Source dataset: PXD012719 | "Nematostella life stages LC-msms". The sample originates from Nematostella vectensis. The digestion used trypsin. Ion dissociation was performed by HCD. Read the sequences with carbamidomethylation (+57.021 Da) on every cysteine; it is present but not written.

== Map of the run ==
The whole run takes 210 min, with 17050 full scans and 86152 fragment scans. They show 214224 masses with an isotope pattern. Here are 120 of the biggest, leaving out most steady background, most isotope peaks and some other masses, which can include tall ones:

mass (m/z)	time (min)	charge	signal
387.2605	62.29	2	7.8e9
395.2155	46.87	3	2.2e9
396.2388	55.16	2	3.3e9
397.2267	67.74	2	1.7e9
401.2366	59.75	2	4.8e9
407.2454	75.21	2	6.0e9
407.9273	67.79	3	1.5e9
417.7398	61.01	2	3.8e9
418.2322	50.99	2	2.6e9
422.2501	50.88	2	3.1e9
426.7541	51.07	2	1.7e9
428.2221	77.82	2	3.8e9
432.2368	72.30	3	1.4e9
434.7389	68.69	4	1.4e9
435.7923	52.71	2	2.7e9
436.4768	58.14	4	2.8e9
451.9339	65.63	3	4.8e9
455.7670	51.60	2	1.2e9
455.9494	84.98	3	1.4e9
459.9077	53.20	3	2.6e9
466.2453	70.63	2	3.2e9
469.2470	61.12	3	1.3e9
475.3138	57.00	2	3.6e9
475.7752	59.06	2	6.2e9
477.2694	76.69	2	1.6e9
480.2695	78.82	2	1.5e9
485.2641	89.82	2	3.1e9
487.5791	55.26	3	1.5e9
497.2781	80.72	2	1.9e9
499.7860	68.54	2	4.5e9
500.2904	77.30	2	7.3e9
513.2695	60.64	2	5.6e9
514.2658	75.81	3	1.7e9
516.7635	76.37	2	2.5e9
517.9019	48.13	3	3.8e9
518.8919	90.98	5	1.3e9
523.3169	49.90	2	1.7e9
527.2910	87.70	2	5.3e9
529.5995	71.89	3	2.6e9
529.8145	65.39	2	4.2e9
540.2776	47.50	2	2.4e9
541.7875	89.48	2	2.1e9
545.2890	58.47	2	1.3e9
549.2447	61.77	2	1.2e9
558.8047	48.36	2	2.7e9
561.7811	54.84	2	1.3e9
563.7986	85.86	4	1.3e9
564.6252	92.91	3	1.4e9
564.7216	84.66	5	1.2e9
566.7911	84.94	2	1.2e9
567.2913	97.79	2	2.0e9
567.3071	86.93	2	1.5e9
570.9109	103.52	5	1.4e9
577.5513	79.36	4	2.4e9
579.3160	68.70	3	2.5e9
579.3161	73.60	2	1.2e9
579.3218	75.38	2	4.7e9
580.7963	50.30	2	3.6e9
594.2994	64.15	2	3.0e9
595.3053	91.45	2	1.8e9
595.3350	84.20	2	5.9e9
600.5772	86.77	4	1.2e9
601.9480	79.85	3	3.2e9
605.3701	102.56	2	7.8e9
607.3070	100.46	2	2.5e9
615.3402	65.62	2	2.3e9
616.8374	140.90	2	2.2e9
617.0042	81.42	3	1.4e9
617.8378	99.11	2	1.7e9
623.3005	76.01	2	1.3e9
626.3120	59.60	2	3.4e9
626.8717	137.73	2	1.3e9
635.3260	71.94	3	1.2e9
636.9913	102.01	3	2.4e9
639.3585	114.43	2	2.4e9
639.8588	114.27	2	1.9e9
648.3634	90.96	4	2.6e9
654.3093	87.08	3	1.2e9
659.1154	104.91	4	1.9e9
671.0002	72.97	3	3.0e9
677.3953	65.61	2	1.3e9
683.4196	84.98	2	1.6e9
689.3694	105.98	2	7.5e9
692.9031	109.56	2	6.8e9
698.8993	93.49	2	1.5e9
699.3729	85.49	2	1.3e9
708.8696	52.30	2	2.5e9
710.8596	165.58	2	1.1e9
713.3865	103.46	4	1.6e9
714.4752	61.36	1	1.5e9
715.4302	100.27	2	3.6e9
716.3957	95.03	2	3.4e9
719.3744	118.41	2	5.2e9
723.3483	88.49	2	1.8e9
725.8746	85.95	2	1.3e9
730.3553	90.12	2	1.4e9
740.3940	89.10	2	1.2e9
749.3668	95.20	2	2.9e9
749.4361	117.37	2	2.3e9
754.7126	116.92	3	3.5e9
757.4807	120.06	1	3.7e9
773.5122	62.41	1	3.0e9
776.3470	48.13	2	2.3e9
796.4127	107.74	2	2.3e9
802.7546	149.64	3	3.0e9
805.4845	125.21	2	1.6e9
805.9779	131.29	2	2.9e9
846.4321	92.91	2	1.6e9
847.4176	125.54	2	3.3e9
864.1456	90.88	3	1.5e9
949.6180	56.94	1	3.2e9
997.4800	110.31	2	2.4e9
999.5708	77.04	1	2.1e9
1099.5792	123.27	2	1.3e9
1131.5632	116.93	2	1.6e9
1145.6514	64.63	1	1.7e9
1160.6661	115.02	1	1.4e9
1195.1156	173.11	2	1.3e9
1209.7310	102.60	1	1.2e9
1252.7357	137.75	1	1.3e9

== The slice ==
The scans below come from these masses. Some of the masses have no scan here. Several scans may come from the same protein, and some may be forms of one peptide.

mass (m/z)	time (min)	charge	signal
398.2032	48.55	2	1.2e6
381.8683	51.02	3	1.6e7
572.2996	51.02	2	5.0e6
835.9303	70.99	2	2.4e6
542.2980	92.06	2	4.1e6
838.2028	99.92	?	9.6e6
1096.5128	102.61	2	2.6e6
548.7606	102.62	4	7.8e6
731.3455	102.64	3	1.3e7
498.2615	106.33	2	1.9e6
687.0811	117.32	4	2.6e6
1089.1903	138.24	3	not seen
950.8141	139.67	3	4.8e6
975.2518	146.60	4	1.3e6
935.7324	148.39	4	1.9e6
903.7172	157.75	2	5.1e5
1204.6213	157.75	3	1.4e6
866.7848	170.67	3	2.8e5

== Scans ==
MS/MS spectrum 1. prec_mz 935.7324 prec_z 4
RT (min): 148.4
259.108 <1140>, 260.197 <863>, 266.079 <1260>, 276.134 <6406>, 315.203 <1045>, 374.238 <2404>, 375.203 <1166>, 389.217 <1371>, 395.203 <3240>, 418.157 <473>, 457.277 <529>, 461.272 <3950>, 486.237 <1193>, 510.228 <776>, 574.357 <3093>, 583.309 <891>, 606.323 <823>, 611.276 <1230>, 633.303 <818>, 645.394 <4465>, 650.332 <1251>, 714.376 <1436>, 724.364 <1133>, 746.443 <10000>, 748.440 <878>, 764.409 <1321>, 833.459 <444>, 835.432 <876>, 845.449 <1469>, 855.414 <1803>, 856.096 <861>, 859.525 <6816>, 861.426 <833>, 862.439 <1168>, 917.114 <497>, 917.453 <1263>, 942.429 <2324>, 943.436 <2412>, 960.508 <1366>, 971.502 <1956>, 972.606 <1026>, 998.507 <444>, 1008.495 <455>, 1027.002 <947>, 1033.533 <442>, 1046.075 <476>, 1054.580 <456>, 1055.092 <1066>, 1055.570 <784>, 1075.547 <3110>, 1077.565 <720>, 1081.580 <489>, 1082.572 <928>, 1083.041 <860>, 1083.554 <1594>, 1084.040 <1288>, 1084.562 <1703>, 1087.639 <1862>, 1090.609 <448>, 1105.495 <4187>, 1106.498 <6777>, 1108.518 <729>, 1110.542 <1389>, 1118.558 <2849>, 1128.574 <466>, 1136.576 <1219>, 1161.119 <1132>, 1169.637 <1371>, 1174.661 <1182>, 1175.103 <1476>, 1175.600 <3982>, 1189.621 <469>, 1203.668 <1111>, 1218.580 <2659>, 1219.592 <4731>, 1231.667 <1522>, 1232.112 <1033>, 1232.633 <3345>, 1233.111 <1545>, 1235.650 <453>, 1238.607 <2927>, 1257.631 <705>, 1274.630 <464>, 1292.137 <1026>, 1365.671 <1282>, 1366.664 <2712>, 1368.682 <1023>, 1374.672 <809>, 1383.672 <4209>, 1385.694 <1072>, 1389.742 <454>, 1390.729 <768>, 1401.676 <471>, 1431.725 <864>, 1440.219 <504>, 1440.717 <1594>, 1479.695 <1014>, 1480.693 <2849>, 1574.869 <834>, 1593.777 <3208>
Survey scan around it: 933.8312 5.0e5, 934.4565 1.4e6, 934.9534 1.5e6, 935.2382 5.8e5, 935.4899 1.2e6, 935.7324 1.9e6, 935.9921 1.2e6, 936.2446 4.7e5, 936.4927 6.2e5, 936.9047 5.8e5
Putative peptide: KSQIQEFVDYYGTAGVQHIALN(+0.98)TSDIITAISNLK as its M+1 isotope (85%)
Protein: HNF-HNF class homeobox protein (Q0ZRG4)
Identified fragments: [(260.197, "y2"), (374.238, "y3"), (457.277, "b4"), (461.272, "y4"), (574.357, "y5"), (645.394, "y6"), (714.376, "b6"), (746.443, "y7"), (859.525, "y8"), (960.508, "b8"), (972.606, "y9"), (998.507, "b27 3+"), (1046.075, "y20-H2O 2+"), (1055.092, "y20 2+"), (1075.547, "b9"), (1081.580, "y21-H2O 2+"), (1083.041, "b19 2+"), (1087.639, "y10"), (1090.609, "y21 2+"), (1118.558, "b20 2+"), (1161.119, "y23-NH3 2+"), (1169.637, "y23 2+"), (1174.661, "y11"), (1175.103, "b21 2+"), (1175.600, "b21 2+ iso1"), (1232.633, "b22 2+"), (1238.607, "b10"), (1274.630, "b23-NH3 2+"), (1383.672, "b11-H2O"), (1390.729, "y13"), (1401.676, "b11"), (1431.725, "b26-H2O 2+"), (1440.717, "b26 2+"), (1574.869, "y15")]

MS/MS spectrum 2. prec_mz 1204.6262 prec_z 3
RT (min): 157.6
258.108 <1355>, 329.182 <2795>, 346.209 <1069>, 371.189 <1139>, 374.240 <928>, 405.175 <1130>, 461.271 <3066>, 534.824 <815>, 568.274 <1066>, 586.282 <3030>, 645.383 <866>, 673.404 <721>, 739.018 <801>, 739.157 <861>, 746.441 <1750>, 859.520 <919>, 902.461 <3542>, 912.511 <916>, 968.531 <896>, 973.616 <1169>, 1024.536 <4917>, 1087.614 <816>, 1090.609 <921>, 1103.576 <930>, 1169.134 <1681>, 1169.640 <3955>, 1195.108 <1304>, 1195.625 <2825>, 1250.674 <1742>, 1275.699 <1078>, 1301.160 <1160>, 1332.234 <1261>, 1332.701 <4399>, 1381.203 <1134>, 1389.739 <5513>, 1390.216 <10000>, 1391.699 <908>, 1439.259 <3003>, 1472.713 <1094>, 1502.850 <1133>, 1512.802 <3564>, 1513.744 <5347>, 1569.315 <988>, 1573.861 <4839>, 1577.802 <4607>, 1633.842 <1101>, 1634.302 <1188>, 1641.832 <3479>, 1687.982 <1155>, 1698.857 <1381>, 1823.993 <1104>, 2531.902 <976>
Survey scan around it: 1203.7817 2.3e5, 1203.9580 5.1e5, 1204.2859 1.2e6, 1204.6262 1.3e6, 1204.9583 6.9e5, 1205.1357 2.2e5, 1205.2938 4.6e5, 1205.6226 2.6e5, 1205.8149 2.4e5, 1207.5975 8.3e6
Putative peptide: SQIQEFVDYYGTAGVQHIALNTSDIITAISNLK as its M+2 isotope (75%); SQIQEFVDYYGTAGVQ(+0.98)HIALNTSDIITAISNLK as its M+1 isotope (15%)
The 1 Da shift has two readings: isotope or deamidation.
Protein: HNF-HNF class homeobox protein (Q0ZRG4)
Identified fragments (best match): [(329.182, "b3"), (371.189, "internal IQE"), (374.240, "y3"), (405.175, "internal QEF"), (461.271, "y4"), (568.274, "b5-H2O"), (586.282, "b5"), (645.383, "y6"), (746.441, "y7"), (859.520, "y8"), (912.511, "y17 2+"), (1169.134, "y23 2+"), (1169.640, "y23 2+ iso1"), (1250.674, "y24 2+"), (1275.699, "y12"), (1381.203, "y26-NH3 2+"), (1389.739, "y13"), (1439.259, "y27 2+"), (1502.850, "y14"), (1512.802, "y28 2+"), (1573.861, "y15"), (1823.993, "y17")]

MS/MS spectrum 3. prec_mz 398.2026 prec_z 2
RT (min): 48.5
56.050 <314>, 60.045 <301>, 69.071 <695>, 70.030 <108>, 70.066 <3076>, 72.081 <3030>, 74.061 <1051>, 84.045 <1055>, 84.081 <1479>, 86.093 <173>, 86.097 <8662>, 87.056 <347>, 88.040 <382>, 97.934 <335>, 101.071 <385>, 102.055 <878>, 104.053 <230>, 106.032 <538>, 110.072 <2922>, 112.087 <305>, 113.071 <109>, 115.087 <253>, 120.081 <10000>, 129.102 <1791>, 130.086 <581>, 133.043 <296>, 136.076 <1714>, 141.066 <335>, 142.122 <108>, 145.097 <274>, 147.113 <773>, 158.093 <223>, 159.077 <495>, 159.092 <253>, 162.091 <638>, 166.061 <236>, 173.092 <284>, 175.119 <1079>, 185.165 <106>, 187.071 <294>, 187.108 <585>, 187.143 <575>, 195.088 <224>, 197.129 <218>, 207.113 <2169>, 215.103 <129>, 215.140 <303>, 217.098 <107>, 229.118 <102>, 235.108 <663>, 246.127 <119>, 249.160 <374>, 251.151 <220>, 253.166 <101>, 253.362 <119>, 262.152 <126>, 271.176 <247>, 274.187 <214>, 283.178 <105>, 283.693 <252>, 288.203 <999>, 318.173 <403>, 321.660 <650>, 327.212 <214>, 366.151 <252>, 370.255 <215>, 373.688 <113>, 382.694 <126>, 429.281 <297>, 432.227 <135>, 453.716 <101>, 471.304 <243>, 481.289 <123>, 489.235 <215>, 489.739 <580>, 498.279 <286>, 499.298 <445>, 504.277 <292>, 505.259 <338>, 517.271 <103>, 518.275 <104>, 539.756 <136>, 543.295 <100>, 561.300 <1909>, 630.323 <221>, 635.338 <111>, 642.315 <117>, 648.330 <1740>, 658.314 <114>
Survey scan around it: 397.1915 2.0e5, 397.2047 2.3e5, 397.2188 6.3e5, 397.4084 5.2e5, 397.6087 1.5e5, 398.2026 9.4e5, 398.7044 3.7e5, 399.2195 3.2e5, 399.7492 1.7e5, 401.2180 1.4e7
Putative peptide: FSGSEIR (80%)
Protein: Mitochondrial-processing peptidase subunit beta (NEMVEDRAFT_v1g168160, A7S9Y6), if the peptide is right
Identified fragments: [(60.045, "immonium S"), (84.045, "immonium E-H2O"), (86.097, "immonium L/I"), (102.055, "immonium E"), (112.087, "immonium R-NH3"), (120.081, "immonium F"), (158.093, "y1-NH3"), (175.119, "y1"), (207.113, "a2"), (217.098, "b2-H2O"), (235.108, "b2"), (271.176, "y2-NH3"), (288.203, "y2"), (504.277, "y4"), (561.300, "y5"), (630.323, "y6-H2O"), (648.330, "y6")]

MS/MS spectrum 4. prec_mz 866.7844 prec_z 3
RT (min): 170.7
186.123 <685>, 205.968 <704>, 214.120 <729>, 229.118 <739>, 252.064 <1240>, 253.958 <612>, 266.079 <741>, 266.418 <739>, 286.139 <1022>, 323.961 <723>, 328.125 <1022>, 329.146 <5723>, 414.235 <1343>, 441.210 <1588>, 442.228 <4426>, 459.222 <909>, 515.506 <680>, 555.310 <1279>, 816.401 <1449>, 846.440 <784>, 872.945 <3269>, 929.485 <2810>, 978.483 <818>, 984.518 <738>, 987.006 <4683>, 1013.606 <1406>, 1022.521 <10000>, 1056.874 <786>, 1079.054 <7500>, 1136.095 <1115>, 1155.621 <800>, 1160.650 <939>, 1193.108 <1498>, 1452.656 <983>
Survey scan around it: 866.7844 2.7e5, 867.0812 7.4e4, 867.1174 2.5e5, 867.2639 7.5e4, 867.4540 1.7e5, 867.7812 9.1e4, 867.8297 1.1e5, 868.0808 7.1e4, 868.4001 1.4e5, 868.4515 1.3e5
Putative peptide: (+43.01)-AVDILADIIQNSTLGEAEIERER (40%)
Protein: Mitochondrial-processing peptidase subunit beta (NEMVEDRAFT_v1g168160, A7S9Y6), if the peptide is right
Identified fragments: [(186.123, "a2"), (214.120, "b2"), (229.118, "internal DI"), (329.146, "b3"), (414.235, "a4"), (442.228, "b4"), (555.310, "b5"), (816.401, "y14 2+"), (872.945, "y15 2+"), (929.485, "y16 2+"), (978.483, "y17-NH3 2+"), (987.006, "y17 2+"), (1022.521, "y18 2+"), (1079.054, "y19 2+"), (1193.108, "y21 2+")]

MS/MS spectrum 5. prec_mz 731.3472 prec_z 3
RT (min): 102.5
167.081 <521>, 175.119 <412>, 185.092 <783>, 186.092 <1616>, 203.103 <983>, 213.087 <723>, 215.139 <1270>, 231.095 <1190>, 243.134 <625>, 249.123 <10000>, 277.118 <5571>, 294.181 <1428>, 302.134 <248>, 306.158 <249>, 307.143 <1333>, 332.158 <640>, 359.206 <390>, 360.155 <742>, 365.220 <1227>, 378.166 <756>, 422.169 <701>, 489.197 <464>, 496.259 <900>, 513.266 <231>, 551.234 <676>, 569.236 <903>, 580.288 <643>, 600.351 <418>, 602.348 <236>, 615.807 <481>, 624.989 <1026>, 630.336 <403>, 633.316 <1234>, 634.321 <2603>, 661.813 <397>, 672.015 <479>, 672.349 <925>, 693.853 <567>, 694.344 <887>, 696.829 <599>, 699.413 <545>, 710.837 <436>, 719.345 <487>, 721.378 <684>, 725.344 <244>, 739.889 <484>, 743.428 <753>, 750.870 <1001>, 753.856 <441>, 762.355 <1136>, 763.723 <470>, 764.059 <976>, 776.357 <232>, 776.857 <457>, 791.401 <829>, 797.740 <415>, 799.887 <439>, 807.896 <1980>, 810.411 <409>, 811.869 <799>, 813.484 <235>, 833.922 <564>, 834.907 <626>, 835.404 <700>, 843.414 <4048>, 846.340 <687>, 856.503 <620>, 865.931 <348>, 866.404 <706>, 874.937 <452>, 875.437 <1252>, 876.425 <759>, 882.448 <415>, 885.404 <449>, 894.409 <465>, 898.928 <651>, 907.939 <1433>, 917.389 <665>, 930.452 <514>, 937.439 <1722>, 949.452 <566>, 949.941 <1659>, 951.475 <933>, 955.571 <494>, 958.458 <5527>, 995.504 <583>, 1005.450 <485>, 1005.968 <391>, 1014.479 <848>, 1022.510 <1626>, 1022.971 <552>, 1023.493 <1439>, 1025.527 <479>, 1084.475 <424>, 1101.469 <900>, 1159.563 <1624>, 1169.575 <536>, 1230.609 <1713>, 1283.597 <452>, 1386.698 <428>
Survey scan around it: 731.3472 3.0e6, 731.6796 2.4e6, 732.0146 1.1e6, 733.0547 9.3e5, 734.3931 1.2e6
Putative peptide: FETEANNGVAHFLEHMAFK (99%)
Protein: Mitochondrial-processing peptidase subunit beta (NEMVEDRAFT_v1g168160, A7S9Y6)
Identified fragments: [(203.103, "internal ET-CO"), (213.087, "internal ET-H2O"), (215.139, "internal LE-CO"), (231.095, "internal ET"), (243.134, "internal LE"), (249.123, "a2"), (277.118, "b2"), (294.181, "y2"), (302.134, "internal TEA"), (360.155, "b3-H2O"), (365.220, "y3"), (378.166, "b3"), (489.197, "b4-H2O"), (496.259, "y4"), (580.288, "y9 2+"), (615.807, "y10 2+"), (633.316, "y5"), (693.853, "y12 2+"), (725.344, "p-H2O 3+"), (750.870, "y13 2+"), (762.355, "y6"), (807.896, "y14 2+"), (834.907, "y15-NH3 2+"), (835.404, "y15-NH3 2+ iso1"), (843.414, "y15 2+"), (875.437, "y7"), (898.928, "y16-H2O 2+"), (907.939, "y16 2+"), (949.452, "y17-H2O 2+"), (958.458, "y17 2+"), (1022.510, "y8"), (1022.971, "y18 2+"), (1159.563, "y9"), (1230.609, "y10"), (1386.698, "y12")]

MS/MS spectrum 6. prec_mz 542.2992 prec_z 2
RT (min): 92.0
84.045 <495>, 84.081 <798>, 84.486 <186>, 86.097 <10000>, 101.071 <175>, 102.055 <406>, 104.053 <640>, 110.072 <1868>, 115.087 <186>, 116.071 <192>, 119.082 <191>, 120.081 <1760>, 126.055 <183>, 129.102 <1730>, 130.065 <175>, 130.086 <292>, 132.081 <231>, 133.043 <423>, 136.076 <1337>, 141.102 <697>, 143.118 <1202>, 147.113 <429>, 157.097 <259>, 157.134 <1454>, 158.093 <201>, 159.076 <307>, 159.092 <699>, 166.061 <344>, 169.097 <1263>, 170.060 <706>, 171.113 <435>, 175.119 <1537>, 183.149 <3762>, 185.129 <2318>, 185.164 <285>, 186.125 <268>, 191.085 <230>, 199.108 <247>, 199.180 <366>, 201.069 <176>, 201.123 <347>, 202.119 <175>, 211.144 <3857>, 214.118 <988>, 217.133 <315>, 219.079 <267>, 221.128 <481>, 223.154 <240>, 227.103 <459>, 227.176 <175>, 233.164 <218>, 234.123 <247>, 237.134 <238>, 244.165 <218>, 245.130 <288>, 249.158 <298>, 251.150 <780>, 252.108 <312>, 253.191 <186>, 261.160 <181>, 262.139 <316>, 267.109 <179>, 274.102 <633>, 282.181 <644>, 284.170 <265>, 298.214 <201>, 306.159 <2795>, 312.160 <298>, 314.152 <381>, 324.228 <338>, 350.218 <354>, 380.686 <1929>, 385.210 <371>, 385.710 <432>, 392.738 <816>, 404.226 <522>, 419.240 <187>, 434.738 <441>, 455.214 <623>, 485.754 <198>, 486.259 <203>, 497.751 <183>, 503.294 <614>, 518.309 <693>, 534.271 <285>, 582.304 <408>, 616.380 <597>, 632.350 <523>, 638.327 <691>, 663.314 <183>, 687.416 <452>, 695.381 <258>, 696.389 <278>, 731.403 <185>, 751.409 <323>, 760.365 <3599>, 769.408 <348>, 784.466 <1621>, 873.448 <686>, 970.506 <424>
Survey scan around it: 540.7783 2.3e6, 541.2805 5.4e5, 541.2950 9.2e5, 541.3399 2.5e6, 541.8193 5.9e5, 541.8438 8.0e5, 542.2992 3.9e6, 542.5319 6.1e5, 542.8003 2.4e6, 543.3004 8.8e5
Putative peptide: IPLPEIDMR (99%)
Protein: Mitochondrial-processing peptidase subunit beta (NEMVEDRAFT_v1g168160, A7S9Y6)
Identified fragments: [(84.045, "immonium E-H2O"), (86.097, "immonium L/I"), (102.055, "immonium E"), (104.053, "immonium M"), (158.093, "y1-NH3"), (175.119, "y1"), (183.149, "a2"), (199.108, "internal PE-CO"), (211.144, "b2"), (227.103, "internal PE"), (306.159, "y2"), (324.228, "b3"), (380.686, "y6 2+"), (455.214, "internal PEID"), (485.754, "y8 2+"), (486.259, "y8 2+ iso1"), (534.271, "y4"), (663.314, "y5"), (760.365, "y6"), (873.448, "y7"), (970.506, "y8")]
Looks chimeric with: ALLPALVASAR [z=2] - b2 185.129, b3 298.214, y4 404.226, y5 503.294, y6 616.380, y7 687.416, y8 784.466

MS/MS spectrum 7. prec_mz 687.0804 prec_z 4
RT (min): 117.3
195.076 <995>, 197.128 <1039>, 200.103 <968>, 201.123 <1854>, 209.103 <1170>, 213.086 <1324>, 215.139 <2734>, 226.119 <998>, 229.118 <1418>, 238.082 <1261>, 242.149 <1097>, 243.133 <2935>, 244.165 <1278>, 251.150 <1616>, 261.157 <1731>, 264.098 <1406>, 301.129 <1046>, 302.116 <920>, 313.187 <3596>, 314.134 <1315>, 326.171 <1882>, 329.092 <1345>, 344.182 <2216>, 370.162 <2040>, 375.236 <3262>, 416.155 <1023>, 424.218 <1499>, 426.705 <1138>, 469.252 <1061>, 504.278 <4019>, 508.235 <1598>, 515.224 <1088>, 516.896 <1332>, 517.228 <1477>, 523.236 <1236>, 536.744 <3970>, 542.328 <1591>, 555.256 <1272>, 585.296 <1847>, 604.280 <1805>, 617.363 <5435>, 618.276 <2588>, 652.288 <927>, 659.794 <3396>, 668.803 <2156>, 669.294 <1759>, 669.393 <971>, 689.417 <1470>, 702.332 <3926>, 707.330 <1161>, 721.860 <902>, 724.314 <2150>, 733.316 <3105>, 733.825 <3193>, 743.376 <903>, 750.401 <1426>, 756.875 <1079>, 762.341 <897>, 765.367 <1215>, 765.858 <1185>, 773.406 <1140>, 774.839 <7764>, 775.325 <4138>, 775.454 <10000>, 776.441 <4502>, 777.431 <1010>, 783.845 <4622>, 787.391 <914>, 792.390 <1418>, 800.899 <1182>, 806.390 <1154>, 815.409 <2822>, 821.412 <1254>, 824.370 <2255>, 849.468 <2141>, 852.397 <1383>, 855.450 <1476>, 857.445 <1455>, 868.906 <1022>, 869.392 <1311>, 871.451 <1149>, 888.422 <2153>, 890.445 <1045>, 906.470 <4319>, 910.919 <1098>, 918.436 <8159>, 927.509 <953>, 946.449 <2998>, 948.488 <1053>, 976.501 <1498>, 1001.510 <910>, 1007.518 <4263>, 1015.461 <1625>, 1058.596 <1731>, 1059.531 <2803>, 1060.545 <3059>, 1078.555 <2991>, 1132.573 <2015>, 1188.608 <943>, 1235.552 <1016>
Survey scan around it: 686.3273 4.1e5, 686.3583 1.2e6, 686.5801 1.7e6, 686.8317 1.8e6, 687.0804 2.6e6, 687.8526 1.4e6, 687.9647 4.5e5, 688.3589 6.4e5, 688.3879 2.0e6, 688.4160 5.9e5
Putative peptide: no peptide assigned

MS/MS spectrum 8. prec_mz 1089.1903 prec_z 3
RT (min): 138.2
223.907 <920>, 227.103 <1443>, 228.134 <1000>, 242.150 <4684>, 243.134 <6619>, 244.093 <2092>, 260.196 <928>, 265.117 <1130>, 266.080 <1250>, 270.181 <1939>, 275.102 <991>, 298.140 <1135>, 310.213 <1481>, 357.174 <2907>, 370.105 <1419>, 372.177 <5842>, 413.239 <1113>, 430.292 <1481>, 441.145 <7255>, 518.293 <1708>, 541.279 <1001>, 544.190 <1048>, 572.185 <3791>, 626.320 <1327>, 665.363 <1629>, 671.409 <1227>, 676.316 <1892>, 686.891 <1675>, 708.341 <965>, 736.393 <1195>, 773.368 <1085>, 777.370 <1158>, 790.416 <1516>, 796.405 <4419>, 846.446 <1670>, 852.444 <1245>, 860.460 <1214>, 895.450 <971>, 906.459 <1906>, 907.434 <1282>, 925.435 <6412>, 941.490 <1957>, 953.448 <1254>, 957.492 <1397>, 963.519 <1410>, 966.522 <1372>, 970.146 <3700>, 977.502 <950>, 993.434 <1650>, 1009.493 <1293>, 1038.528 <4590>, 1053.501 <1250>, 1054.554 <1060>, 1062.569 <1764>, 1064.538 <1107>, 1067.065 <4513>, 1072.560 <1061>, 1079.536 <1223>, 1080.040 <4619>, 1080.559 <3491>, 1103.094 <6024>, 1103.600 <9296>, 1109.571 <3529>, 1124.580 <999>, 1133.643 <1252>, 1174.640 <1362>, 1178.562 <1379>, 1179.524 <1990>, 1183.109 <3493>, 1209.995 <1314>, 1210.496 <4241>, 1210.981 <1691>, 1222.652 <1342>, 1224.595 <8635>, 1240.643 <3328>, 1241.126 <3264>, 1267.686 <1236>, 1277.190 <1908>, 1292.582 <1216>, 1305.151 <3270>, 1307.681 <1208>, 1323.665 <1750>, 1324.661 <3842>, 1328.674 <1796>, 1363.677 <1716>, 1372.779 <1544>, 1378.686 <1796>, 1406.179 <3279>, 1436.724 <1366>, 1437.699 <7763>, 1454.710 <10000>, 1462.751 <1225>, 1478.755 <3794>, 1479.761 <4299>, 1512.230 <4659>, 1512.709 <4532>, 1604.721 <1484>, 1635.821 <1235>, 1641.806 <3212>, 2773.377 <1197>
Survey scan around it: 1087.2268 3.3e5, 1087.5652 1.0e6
Putative peptide: LQDPSDEDCPIIASYLQLLSTDSSADVRR as its M+1 isotope (90%)
Protein: Condensin complex subunit 3 (NEMVEDRAFT_v1g81219, A7RH24)
Identified fragments: [(242.150, "b2"), (357.174, "b3"), (430.292, "y3"), (790.416, "y7"), (941.490, "y17 2+"), (1054.554, "y19 2+"), (1103.094, "y20 2+"), (1103.600, "y20 2+ iso1"), (1183.109, "y21 2+"), (1240.643, "y22 2+"), (1305.151, "y23 2+"), (1406.179, "y25 2+"), (1454.710, "y26 2+"), (1512.230, "y27 2+")]

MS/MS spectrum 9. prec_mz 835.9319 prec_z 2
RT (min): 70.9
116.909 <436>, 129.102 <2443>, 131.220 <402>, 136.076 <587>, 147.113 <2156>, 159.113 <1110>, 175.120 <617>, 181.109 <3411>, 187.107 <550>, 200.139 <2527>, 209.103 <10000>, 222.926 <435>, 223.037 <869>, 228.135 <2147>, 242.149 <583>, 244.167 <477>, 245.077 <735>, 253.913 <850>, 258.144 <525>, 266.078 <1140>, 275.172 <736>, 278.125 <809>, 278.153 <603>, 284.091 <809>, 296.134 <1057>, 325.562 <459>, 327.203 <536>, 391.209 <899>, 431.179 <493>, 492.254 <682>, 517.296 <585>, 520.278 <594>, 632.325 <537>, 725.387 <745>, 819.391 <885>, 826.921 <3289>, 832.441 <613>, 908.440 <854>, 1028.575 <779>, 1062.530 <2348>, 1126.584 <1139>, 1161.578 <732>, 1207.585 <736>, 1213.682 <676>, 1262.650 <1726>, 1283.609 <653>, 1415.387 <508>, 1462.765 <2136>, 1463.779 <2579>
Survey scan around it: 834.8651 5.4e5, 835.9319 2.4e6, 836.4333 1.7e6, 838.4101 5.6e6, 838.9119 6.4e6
Putative peptide: HASITVTESIDELQK (99%)
Protein: HNF-HNF class homeobox protein (Q0ZRG4)
Identified fragments: [(129.102, "y1-H2O"), (147.113, "y1"), (181.109, "a2"), (209.103, "b2"), (242.149, "internal LQ"), (245.077, "internal DE"), (258.144, "y2-NH3"), (275.172, "y2"), (278.125, "b3-H2O"), (296.134, "b3"), (391.209, "b4-H2O"), (492.254, "b5-H2O"), (517.296, "y4"), (520.278, "b10 2+"), (632.325, "y5"), (826.921, "p-H2O 2+"), (832.441, "y7"), (908.440, "b9-H2O"), (1062.530, "y9"), (1262.650, "y11"), (1283.609, "b12"), (1462.765, "y13"), (1463.779, "y13 iso1")]

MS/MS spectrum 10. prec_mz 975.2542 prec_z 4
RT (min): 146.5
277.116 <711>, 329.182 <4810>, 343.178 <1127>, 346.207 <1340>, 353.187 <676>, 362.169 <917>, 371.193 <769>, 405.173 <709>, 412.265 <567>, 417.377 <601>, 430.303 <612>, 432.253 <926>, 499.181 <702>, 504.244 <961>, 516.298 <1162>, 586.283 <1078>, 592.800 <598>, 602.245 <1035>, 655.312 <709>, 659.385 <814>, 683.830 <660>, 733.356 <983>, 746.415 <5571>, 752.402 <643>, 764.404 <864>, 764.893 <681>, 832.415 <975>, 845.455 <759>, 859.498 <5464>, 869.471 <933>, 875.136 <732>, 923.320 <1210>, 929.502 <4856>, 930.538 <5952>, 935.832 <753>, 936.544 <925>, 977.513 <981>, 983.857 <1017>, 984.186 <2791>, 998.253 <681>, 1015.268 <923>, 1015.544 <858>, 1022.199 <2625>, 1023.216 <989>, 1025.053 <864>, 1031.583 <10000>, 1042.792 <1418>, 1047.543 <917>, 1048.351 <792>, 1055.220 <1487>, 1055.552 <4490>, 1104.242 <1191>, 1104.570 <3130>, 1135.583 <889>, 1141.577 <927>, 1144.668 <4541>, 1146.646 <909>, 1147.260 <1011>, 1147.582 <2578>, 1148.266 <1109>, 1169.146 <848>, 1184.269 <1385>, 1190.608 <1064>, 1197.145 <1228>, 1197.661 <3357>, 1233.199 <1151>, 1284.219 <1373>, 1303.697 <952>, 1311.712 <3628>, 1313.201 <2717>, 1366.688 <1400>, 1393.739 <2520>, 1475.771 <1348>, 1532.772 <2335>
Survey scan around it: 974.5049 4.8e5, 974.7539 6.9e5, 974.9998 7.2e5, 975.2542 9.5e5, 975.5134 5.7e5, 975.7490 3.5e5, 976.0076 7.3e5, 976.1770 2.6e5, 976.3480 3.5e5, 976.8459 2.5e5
Putative peptide: SQIQEFVDYYGTAGVQHIALNTSDIITAISNLKER as its M+3 isotope (55%); SQIQEFVDYYGTAGVQHIALN(+0.98)TSDIITAISNLKER as its M+2 isotope (25%); SQIQEFVDYYGTAGVQ(+0.98)HIALNTSDIITAISNLKER as its M+2 isotope (5%)
The 1 Da shift has two readings: isotope or deamidation.
Protein: HNF-HNF class homeobox protein (Q0ZRG4)
Identified fragments (best match): [(329.182, "b3"), (362.169, "internal FVD"), (371.193, "internal IQE"), (432.253, "y3"), (499.181, "internal DYYG"), (504.244, "internal QEFV"), (516.298, "y9 2+"), (586.283, "b5"), (659.385, "y5"), (733.356, "b6"), (746.415, "y6"), (832.415, "b7"), (859.498, "y7"), (930.538, "y8"), (1031.583, "y9"), (1144.668, "y10"), (1197.145, "y22 2+"), (1311.712, "y25 2+")]

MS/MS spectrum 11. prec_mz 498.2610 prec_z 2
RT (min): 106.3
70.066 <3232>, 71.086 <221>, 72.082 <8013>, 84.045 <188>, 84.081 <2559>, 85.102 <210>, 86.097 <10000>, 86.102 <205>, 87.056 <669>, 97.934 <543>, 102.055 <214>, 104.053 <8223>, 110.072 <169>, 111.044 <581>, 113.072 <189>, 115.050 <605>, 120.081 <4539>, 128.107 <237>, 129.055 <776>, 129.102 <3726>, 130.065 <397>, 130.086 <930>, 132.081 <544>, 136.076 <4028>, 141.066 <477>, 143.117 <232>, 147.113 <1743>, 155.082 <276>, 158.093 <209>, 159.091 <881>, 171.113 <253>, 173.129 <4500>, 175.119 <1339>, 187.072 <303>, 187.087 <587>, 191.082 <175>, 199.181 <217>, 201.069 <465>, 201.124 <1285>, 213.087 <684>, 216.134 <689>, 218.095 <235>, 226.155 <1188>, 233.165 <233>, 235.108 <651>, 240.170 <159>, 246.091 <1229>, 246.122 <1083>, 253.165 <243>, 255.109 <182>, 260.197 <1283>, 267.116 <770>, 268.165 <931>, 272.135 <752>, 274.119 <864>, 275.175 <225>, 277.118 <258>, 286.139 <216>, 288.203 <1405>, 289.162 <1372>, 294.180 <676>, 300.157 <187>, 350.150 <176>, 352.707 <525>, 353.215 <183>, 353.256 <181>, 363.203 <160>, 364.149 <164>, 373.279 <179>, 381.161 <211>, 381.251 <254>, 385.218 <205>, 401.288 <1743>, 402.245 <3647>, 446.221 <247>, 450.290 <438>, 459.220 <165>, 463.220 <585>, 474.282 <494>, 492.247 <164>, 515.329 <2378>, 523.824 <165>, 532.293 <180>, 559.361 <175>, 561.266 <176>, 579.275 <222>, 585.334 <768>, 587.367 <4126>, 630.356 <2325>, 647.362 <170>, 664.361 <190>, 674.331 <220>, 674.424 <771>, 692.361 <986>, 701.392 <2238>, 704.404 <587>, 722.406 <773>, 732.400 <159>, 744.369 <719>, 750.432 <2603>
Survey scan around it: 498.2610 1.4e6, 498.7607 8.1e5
Putative peptide: GGMYWLRL (95%)
Protein: Mitochondrial-processing peptidase subunit beta (NEMVEDRAFT_v1g168160, A7S9Y6)
Identified fragments: [(86.097, "immonium L/I"), (87.056, "a2"), (104.053, "immonium M"), (115.050, "b2"), (136.076, "immonium Y"), (159.091, "immonium W"), (218.095, "a3"), (246.091, "b3"), (288.203, "y2"), (401.288, "y3"), (587.367, "y4"), (750.432, "y5")]
Looks chimeric with: SKFESLVADLINR [z=3] - y1 175.119, b2 216.134, y2 289.162, b3 363.203, y3 402.245, b4 492.247, y4 515.329, b5 579.275, y5 630.356, b6 692.361, y6 701.392

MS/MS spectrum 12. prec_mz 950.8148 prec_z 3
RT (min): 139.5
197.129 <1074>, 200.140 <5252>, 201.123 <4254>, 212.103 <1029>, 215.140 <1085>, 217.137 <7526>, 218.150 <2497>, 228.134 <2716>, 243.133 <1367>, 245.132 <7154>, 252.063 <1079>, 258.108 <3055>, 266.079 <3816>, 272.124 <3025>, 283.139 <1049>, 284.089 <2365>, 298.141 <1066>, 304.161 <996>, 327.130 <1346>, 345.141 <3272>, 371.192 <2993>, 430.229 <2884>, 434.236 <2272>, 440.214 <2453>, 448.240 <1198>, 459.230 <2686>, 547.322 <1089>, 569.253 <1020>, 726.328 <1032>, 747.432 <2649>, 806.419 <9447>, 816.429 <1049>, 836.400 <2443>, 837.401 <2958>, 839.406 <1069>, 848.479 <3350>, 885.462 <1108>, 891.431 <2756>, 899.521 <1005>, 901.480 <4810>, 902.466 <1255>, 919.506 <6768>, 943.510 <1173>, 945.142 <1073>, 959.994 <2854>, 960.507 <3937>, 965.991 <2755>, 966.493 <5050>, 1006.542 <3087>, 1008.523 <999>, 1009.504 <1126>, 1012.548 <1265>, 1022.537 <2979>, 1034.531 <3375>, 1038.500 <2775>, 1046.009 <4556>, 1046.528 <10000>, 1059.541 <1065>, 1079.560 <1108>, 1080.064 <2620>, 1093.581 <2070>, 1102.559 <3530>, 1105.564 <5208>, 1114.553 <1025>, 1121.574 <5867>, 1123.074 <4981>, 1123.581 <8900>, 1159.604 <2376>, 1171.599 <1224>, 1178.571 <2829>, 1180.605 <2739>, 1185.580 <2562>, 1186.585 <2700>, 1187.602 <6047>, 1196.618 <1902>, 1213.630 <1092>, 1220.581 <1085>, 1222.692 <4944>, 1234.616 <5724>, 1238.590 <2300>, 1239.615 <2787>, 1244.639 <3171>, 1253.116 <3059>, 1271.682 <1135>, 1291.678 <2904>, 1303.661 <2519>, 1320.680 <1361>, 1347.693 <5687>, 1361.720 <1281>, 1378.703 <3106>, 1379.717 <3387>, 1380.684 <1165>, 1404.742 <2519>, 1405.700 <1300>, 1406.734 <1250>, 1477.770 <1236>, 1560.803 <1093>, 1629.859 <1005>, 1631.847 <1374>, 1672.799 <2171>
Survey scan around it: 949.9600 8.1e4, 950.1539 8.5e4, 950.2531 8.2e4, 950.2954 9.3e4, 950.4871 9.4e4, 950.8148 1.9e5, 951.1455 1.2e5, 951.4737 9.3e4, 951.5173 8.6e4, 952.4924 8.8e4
Putative peptide: STSSLESNLEGLANVLEADLPNYKER as its M+1 isotope (99%)
Protein: Nuclear cap-binding protein subunit 1 (NEMVEDRAFT_v1g193215, A7ST09)
Identified fragments: [(258.108, "b3-H2O"), (304.161, "y2"), (345.141, "b4-H2O"), (371.192, "internal EGLA"), (440.214, "internal DLPN"), (806.419, "y6"), (816.429, "y14 2+"), (901.480, "y16 2+"), (902.466, "y7-NH3"), (919.506, "y7"), (965.991, "y17 2+"), (966.493, "y17 2+ iso1"), (1022.537, "y18 2+"), (1034.531, "y8"), (1079.560, "y19 2+"), (1080.064, "y19 2+ iso1"), (1105.564, "y9"), (1114.553, "y20-NH3 2+"), (1123.074, "y20 2+"), (1123.581, "y20 2+ iso1"), (1187.602, "y21 2+"), (1234.616, "y10"), (1347.693, "y11"), (1560.803, "y13"), (1631.847, "y14")]

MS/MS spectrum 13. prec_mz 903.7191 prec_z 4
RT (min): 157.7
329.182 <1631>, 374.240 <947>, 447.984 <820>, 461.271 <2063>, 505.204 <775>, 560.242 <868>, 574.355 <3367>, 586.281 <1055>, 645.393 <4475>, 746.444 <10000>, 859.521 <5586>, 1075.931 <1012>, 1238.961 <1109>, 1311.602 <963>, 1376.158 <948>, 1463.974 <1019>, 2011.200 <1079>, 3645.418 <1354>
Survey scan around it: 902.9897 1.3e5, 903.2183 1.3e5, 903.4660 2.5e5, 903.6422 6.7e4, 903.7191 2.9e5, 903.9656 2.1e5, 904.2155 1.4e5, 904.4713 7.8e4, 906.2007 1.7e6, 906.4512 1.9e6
Putative peptide: SQIQEFVDYYGTAGVQHIALNTSDIITAISNLK as its M+2 isotope (85%)
Protein: HNF-HNF class homeobox protein (Q0ZRG4)
Identified fragments: [(329.182, "b3"), (374.240, "y3"), (461.271, "y4"), (574.355, "y5"), (586.281, "b5"), (645.393, "y6"), (746.444, "y7"), (859.521, "y8"), (1376.158, "b25 2+")]

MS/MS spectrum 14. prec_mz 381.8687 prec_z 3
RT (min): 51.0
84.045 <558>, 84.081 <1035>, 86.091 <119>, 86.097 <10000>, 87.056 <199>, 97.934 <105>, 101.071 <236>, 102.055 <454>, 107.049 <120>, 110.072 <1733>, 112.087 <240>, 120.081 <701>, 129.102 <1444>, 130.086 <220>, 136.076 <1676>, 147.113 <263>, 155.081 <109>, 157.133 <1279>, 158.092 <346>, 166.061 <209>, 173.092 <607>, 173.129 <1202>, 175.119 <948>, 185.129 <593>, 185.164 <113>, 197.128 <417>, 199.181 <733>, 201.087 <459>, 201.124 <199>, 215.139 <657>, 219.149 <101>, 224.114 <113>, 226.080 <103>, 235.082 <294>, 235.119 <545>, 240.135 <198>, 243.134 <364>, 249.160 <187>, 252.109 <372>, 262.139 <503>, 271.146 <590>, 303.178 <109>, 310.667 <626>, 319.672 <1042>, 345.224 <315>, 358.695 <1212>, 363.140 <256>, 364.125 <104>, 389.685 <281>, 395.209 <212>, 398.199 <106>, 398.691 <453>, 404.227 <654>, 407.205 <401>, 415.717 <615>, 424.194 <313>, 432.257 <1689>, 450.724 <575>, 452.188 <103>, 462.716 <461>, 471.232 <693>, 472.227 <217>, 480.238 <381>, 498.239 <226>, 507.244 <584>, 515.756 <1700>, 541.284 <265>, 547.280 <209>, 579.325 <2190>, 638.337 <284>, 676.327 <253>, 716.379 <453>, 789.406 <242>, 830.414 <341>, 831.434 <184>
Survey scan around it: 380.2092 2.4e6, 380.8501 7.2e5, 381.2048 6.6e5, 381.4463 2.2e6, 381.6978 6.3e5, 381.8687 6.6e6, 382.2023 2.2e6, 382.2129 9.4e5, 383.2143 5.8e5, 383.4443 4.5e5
Putative peptide: LAENHFSGLR (99%)
Protein: Mitochondrial-processing peptidase subunit beta (NEMVEDRAFT_v1g168160, A7S9Y6)
Identified fragments: [(84.045, "immonium E-H2O"), (86.097, "immonium L/I"), (87.056, "immonium N"), (102.055, "immonium E"), (110.072, "immonium H"), (112.087, "immonium R-NH3"), (120.081, "immonium F"), (157.133, "a2"), (158.092, "y1-NH3"), (173.092, "internal AE-CO"), (175.119, "y1"), (185.129, "b2"), (201.087, "internal AE"), (224.114, "internal NH-CO"), (252.109, "internal NH"), (345.224, "y3"), (358.695, "y6 2+"), (407.205, "y7-NH3 2+"), (415.717, "y7 2+"), (432.257, "y4"), (452.188, "internal AENH"), (471.232, "y8-H2O 2+"), (480.238, "y8 2+"), (507.244, "y9-NH3 2+"), (515.756, "y9 2+"), (579.325, "y5"), (716.379, "y6")]

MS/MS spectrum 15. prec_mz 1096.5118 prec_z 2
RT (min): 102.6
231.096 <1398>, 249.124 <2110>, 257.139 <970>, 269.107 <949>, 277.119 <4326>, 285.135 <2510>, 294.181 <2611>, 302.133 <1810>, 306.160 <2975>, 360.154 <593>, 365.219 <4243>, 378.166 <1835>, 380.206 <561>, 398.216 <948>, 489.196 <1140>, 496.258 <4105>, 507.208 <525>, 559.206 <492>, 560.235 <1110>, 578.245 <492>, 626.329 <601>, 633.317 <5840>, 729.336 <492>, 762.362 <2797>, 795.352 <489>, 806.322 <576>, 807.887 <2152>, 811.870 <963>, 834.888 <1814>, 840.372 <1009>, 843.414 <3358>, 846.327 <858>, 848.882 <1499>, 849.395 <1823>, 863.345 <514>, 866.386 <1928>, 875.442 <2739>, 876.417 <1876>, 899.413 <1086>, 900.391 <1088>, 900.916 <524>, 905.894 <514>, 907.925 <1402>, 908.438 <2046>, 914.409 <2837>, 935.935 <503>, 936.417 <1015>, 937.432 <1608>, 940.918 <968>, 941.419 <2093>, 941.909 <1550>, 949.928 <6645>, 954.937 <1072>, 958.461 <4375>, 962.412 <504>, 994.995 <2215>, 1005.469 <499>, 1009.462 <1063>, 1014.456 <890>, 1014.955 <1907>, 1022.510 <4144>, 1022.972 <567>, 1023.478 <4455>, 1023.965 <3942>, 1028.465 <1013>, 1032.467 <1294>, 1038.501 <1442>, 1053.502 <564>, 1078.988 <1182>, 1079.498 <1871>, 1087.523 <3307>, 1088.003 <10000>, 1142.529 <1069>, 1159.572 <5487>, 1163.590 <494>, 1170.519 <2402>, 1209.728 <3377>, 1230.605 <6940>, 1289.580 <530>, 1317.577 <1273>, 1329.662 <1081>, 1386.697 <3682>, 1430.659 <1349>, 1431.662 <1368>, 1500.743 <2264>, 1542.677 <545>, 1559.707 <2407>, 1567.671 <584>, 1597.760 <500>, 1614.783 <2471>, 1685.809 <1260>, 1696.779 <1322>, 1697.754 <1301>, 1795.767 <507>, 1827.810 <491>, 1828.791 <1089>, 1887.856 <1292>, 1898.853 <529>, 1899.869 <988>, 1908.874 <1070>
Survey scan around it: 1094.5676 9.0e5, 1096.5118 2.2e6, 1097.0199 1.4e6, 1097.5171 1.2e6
Same neutral mass as scan 5, in a different charge state and at about the same time. Recurring here: scan 5's y9, y10, y12, y14 2+, y15 2+, y16 2+, y17 2+ and y18 2+.
Putative peptide: FETEANNGVAHFLEHMAFK (99%)
Protein: Mitochondrial-processing peptidase subunit beta (NEMVEDRAFT_v1g168160, A7S9Y6)
Identified fragments: [(231.096, "internal ET"), (249.124, "a2"), (257.139, "internal HF-CO"), (269.107, "internal HM"), (277.119, "b2"), (285.135, "internal HF"), (294.181, "y2"), (302.133, "internal TEA"), (360.154, "b3-H2O"), (365.219, "y3"), (378.166, "b3"), (398.216, "internal HFL"), (489.196, "b4-H2O"), (496.258, "y4"), (507.208, "b4"), (560.235, "b5-H2O"), (578.245, "b5"), (633.317, "y5"), (762.362, "y6"), (806.322, "b7"), (807.887, "y14 2+"), (834.888, "y15-NH3 2+"), (840.372, "b15-NH3 2+"), (843.414, "y15 2+"), (846.327, "b8-NH3"), (848.882, "b15 2+"), (863.345, "b8"), (875.442, "y7"), (899.413, "y16-NH3 2+"), (905.894, "b16-NH3 2+"), (907.925, "y16 2+"), (914.409, "b16 2+"), (940.918, "b17-H2O 2+"), (941.419, "b17-NH3 2+"), (949.928, "b17 2+"), (958.461, "y17 2+"), (962.412, "b9"), (1014.456, "b18-H2O 2+"), (1014.955, "b18-NH3 2+"), (1022.510, "y8"), (1022.972, "y18 2+"), (1087.523, "p-H2O 2+"), (1088.003, "p-NH3 2+"), (1142.529, "y9-NH3"), (1159.572, "y9"), (1170.519, "b11"), (1230.605, "y10"), (1317.577, "b12"), (1329.662, "y11"), (1386.697, "y12"), (1430.659, "b13"), (1431.662, "b13 iso1"), (1500.743, "y13"), (1542.677, "b14-NH3"), (1559.707, "b14"), (1597.760, "y14-NH3"), (1614.783, "y14"), (1685.809, "y15"), (1696.779, "b15"), (1827.810, "b16"), (1898.853, "b17"), (1899.869, "b17 iso1")]

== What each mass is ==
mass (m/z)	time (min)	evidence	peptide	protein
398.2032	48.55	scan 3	FSGSEIR (uncertain)	Mitochondrial-processing peptidase subunit beta (A7S9Y6), if the peptide is right
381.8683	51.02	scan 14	LAENHFSGLR	Mitochondrial-processing peptidase subunit beta (A7S9Y6)
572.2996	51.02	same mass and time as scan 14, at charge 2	LAENHFSGLR	Mitochondrial-processing peptidase subunit beta (A7S9Y6)
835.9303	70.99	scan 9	HASITVTESIDELQK	HNF-HNF class homeobox protein (Q0ZRG4)
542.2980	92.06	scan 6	IPLPEIDMR	Mitochondrial-processing peptidase subunit beta (A7S9Y6)
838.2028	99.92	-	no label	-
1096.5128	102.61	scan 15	FETEANNGVAHFLEHMAFK	Mitochondrial-processing peptidase subunit beta (A7S9Y6)
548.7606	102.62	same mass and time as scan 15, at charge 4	FETEANNGVAHFLEHMAFK	Mitochondrial-processing peptidase subunit beta (A7S9Y6)
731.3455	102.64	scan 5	FETEANNGVAHFLEHMAFK	Mitochondrial-processing peptidase subunit beta (A7S9Y6)
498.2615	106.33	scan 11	GGMYWLRL	Mitochondrial-processing peptidase subunit beta (A7S9Y6)
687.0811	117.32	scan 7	no label	-
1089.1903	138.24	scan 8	LQDPSDEDCPIIASYLQLLSTDSSADVRR as its M+1 isotope	Condensin complex subunit 3 (A7RH24)
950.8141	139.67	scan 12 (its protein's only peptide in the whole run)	STSSLESNLEGLANVLEADLPNYKER as its M+1 isotope	Nuclear cap-binding protein subunit 1 (A7ST09) (rests on one peptide)
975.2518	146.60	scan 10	SQIQEFVDYYGTAGVQHIALNTSDIITAISNLKER as its M+3 isotope (uncertain)	HNF-HNF class homeobox protein (Q0ZRG4)
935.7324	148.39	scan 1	KSQIQEFVDYYGTAGVQHIALN(+0.98)TSDIITAISNLK as its M+1 isotope	HNF-HNF class homeobox protein (Q0ZRG4)
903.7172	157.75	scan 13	SQIQEFVDYYGTAGVQHIALNTSDIITAISNLK as its M+2 isotope	HNF-HNF class homeobox protein (Q0ZRG4)
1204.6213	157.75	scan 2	SQIQEFVDYYGTAGVQHIALNTSDIITAISNLK as its M+2 isotope (uncertain)	HNF-HNF class homeobox protein (Q0ZRG4)
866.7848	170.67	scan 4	(+43.01)-AVDILADIIQNSTLGEAEIERER (only a guess)	Mitochondrial-processing peptidase subunit beta (A7S9Y6), if the peptide is right

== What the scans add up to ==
- Scans 1, 2, 9, 10 and 13: 4 peptides of HNF-HNF class homeobox protein (Q0ZRG4). These scans cover residues 741-776 and 797-811 of its 873 residues.
- Scans 5, 6, 11, 14 and 15: 4 peptides of Mitochondrial-processing peptidase subunit beta (NEMVEDRAFT_v1g168160, A7S9Y6). These scans cover residues 88-106, 252-261, 429-437 and 478-485 of its 485 residues. Scans 3 and 4 may belong here too.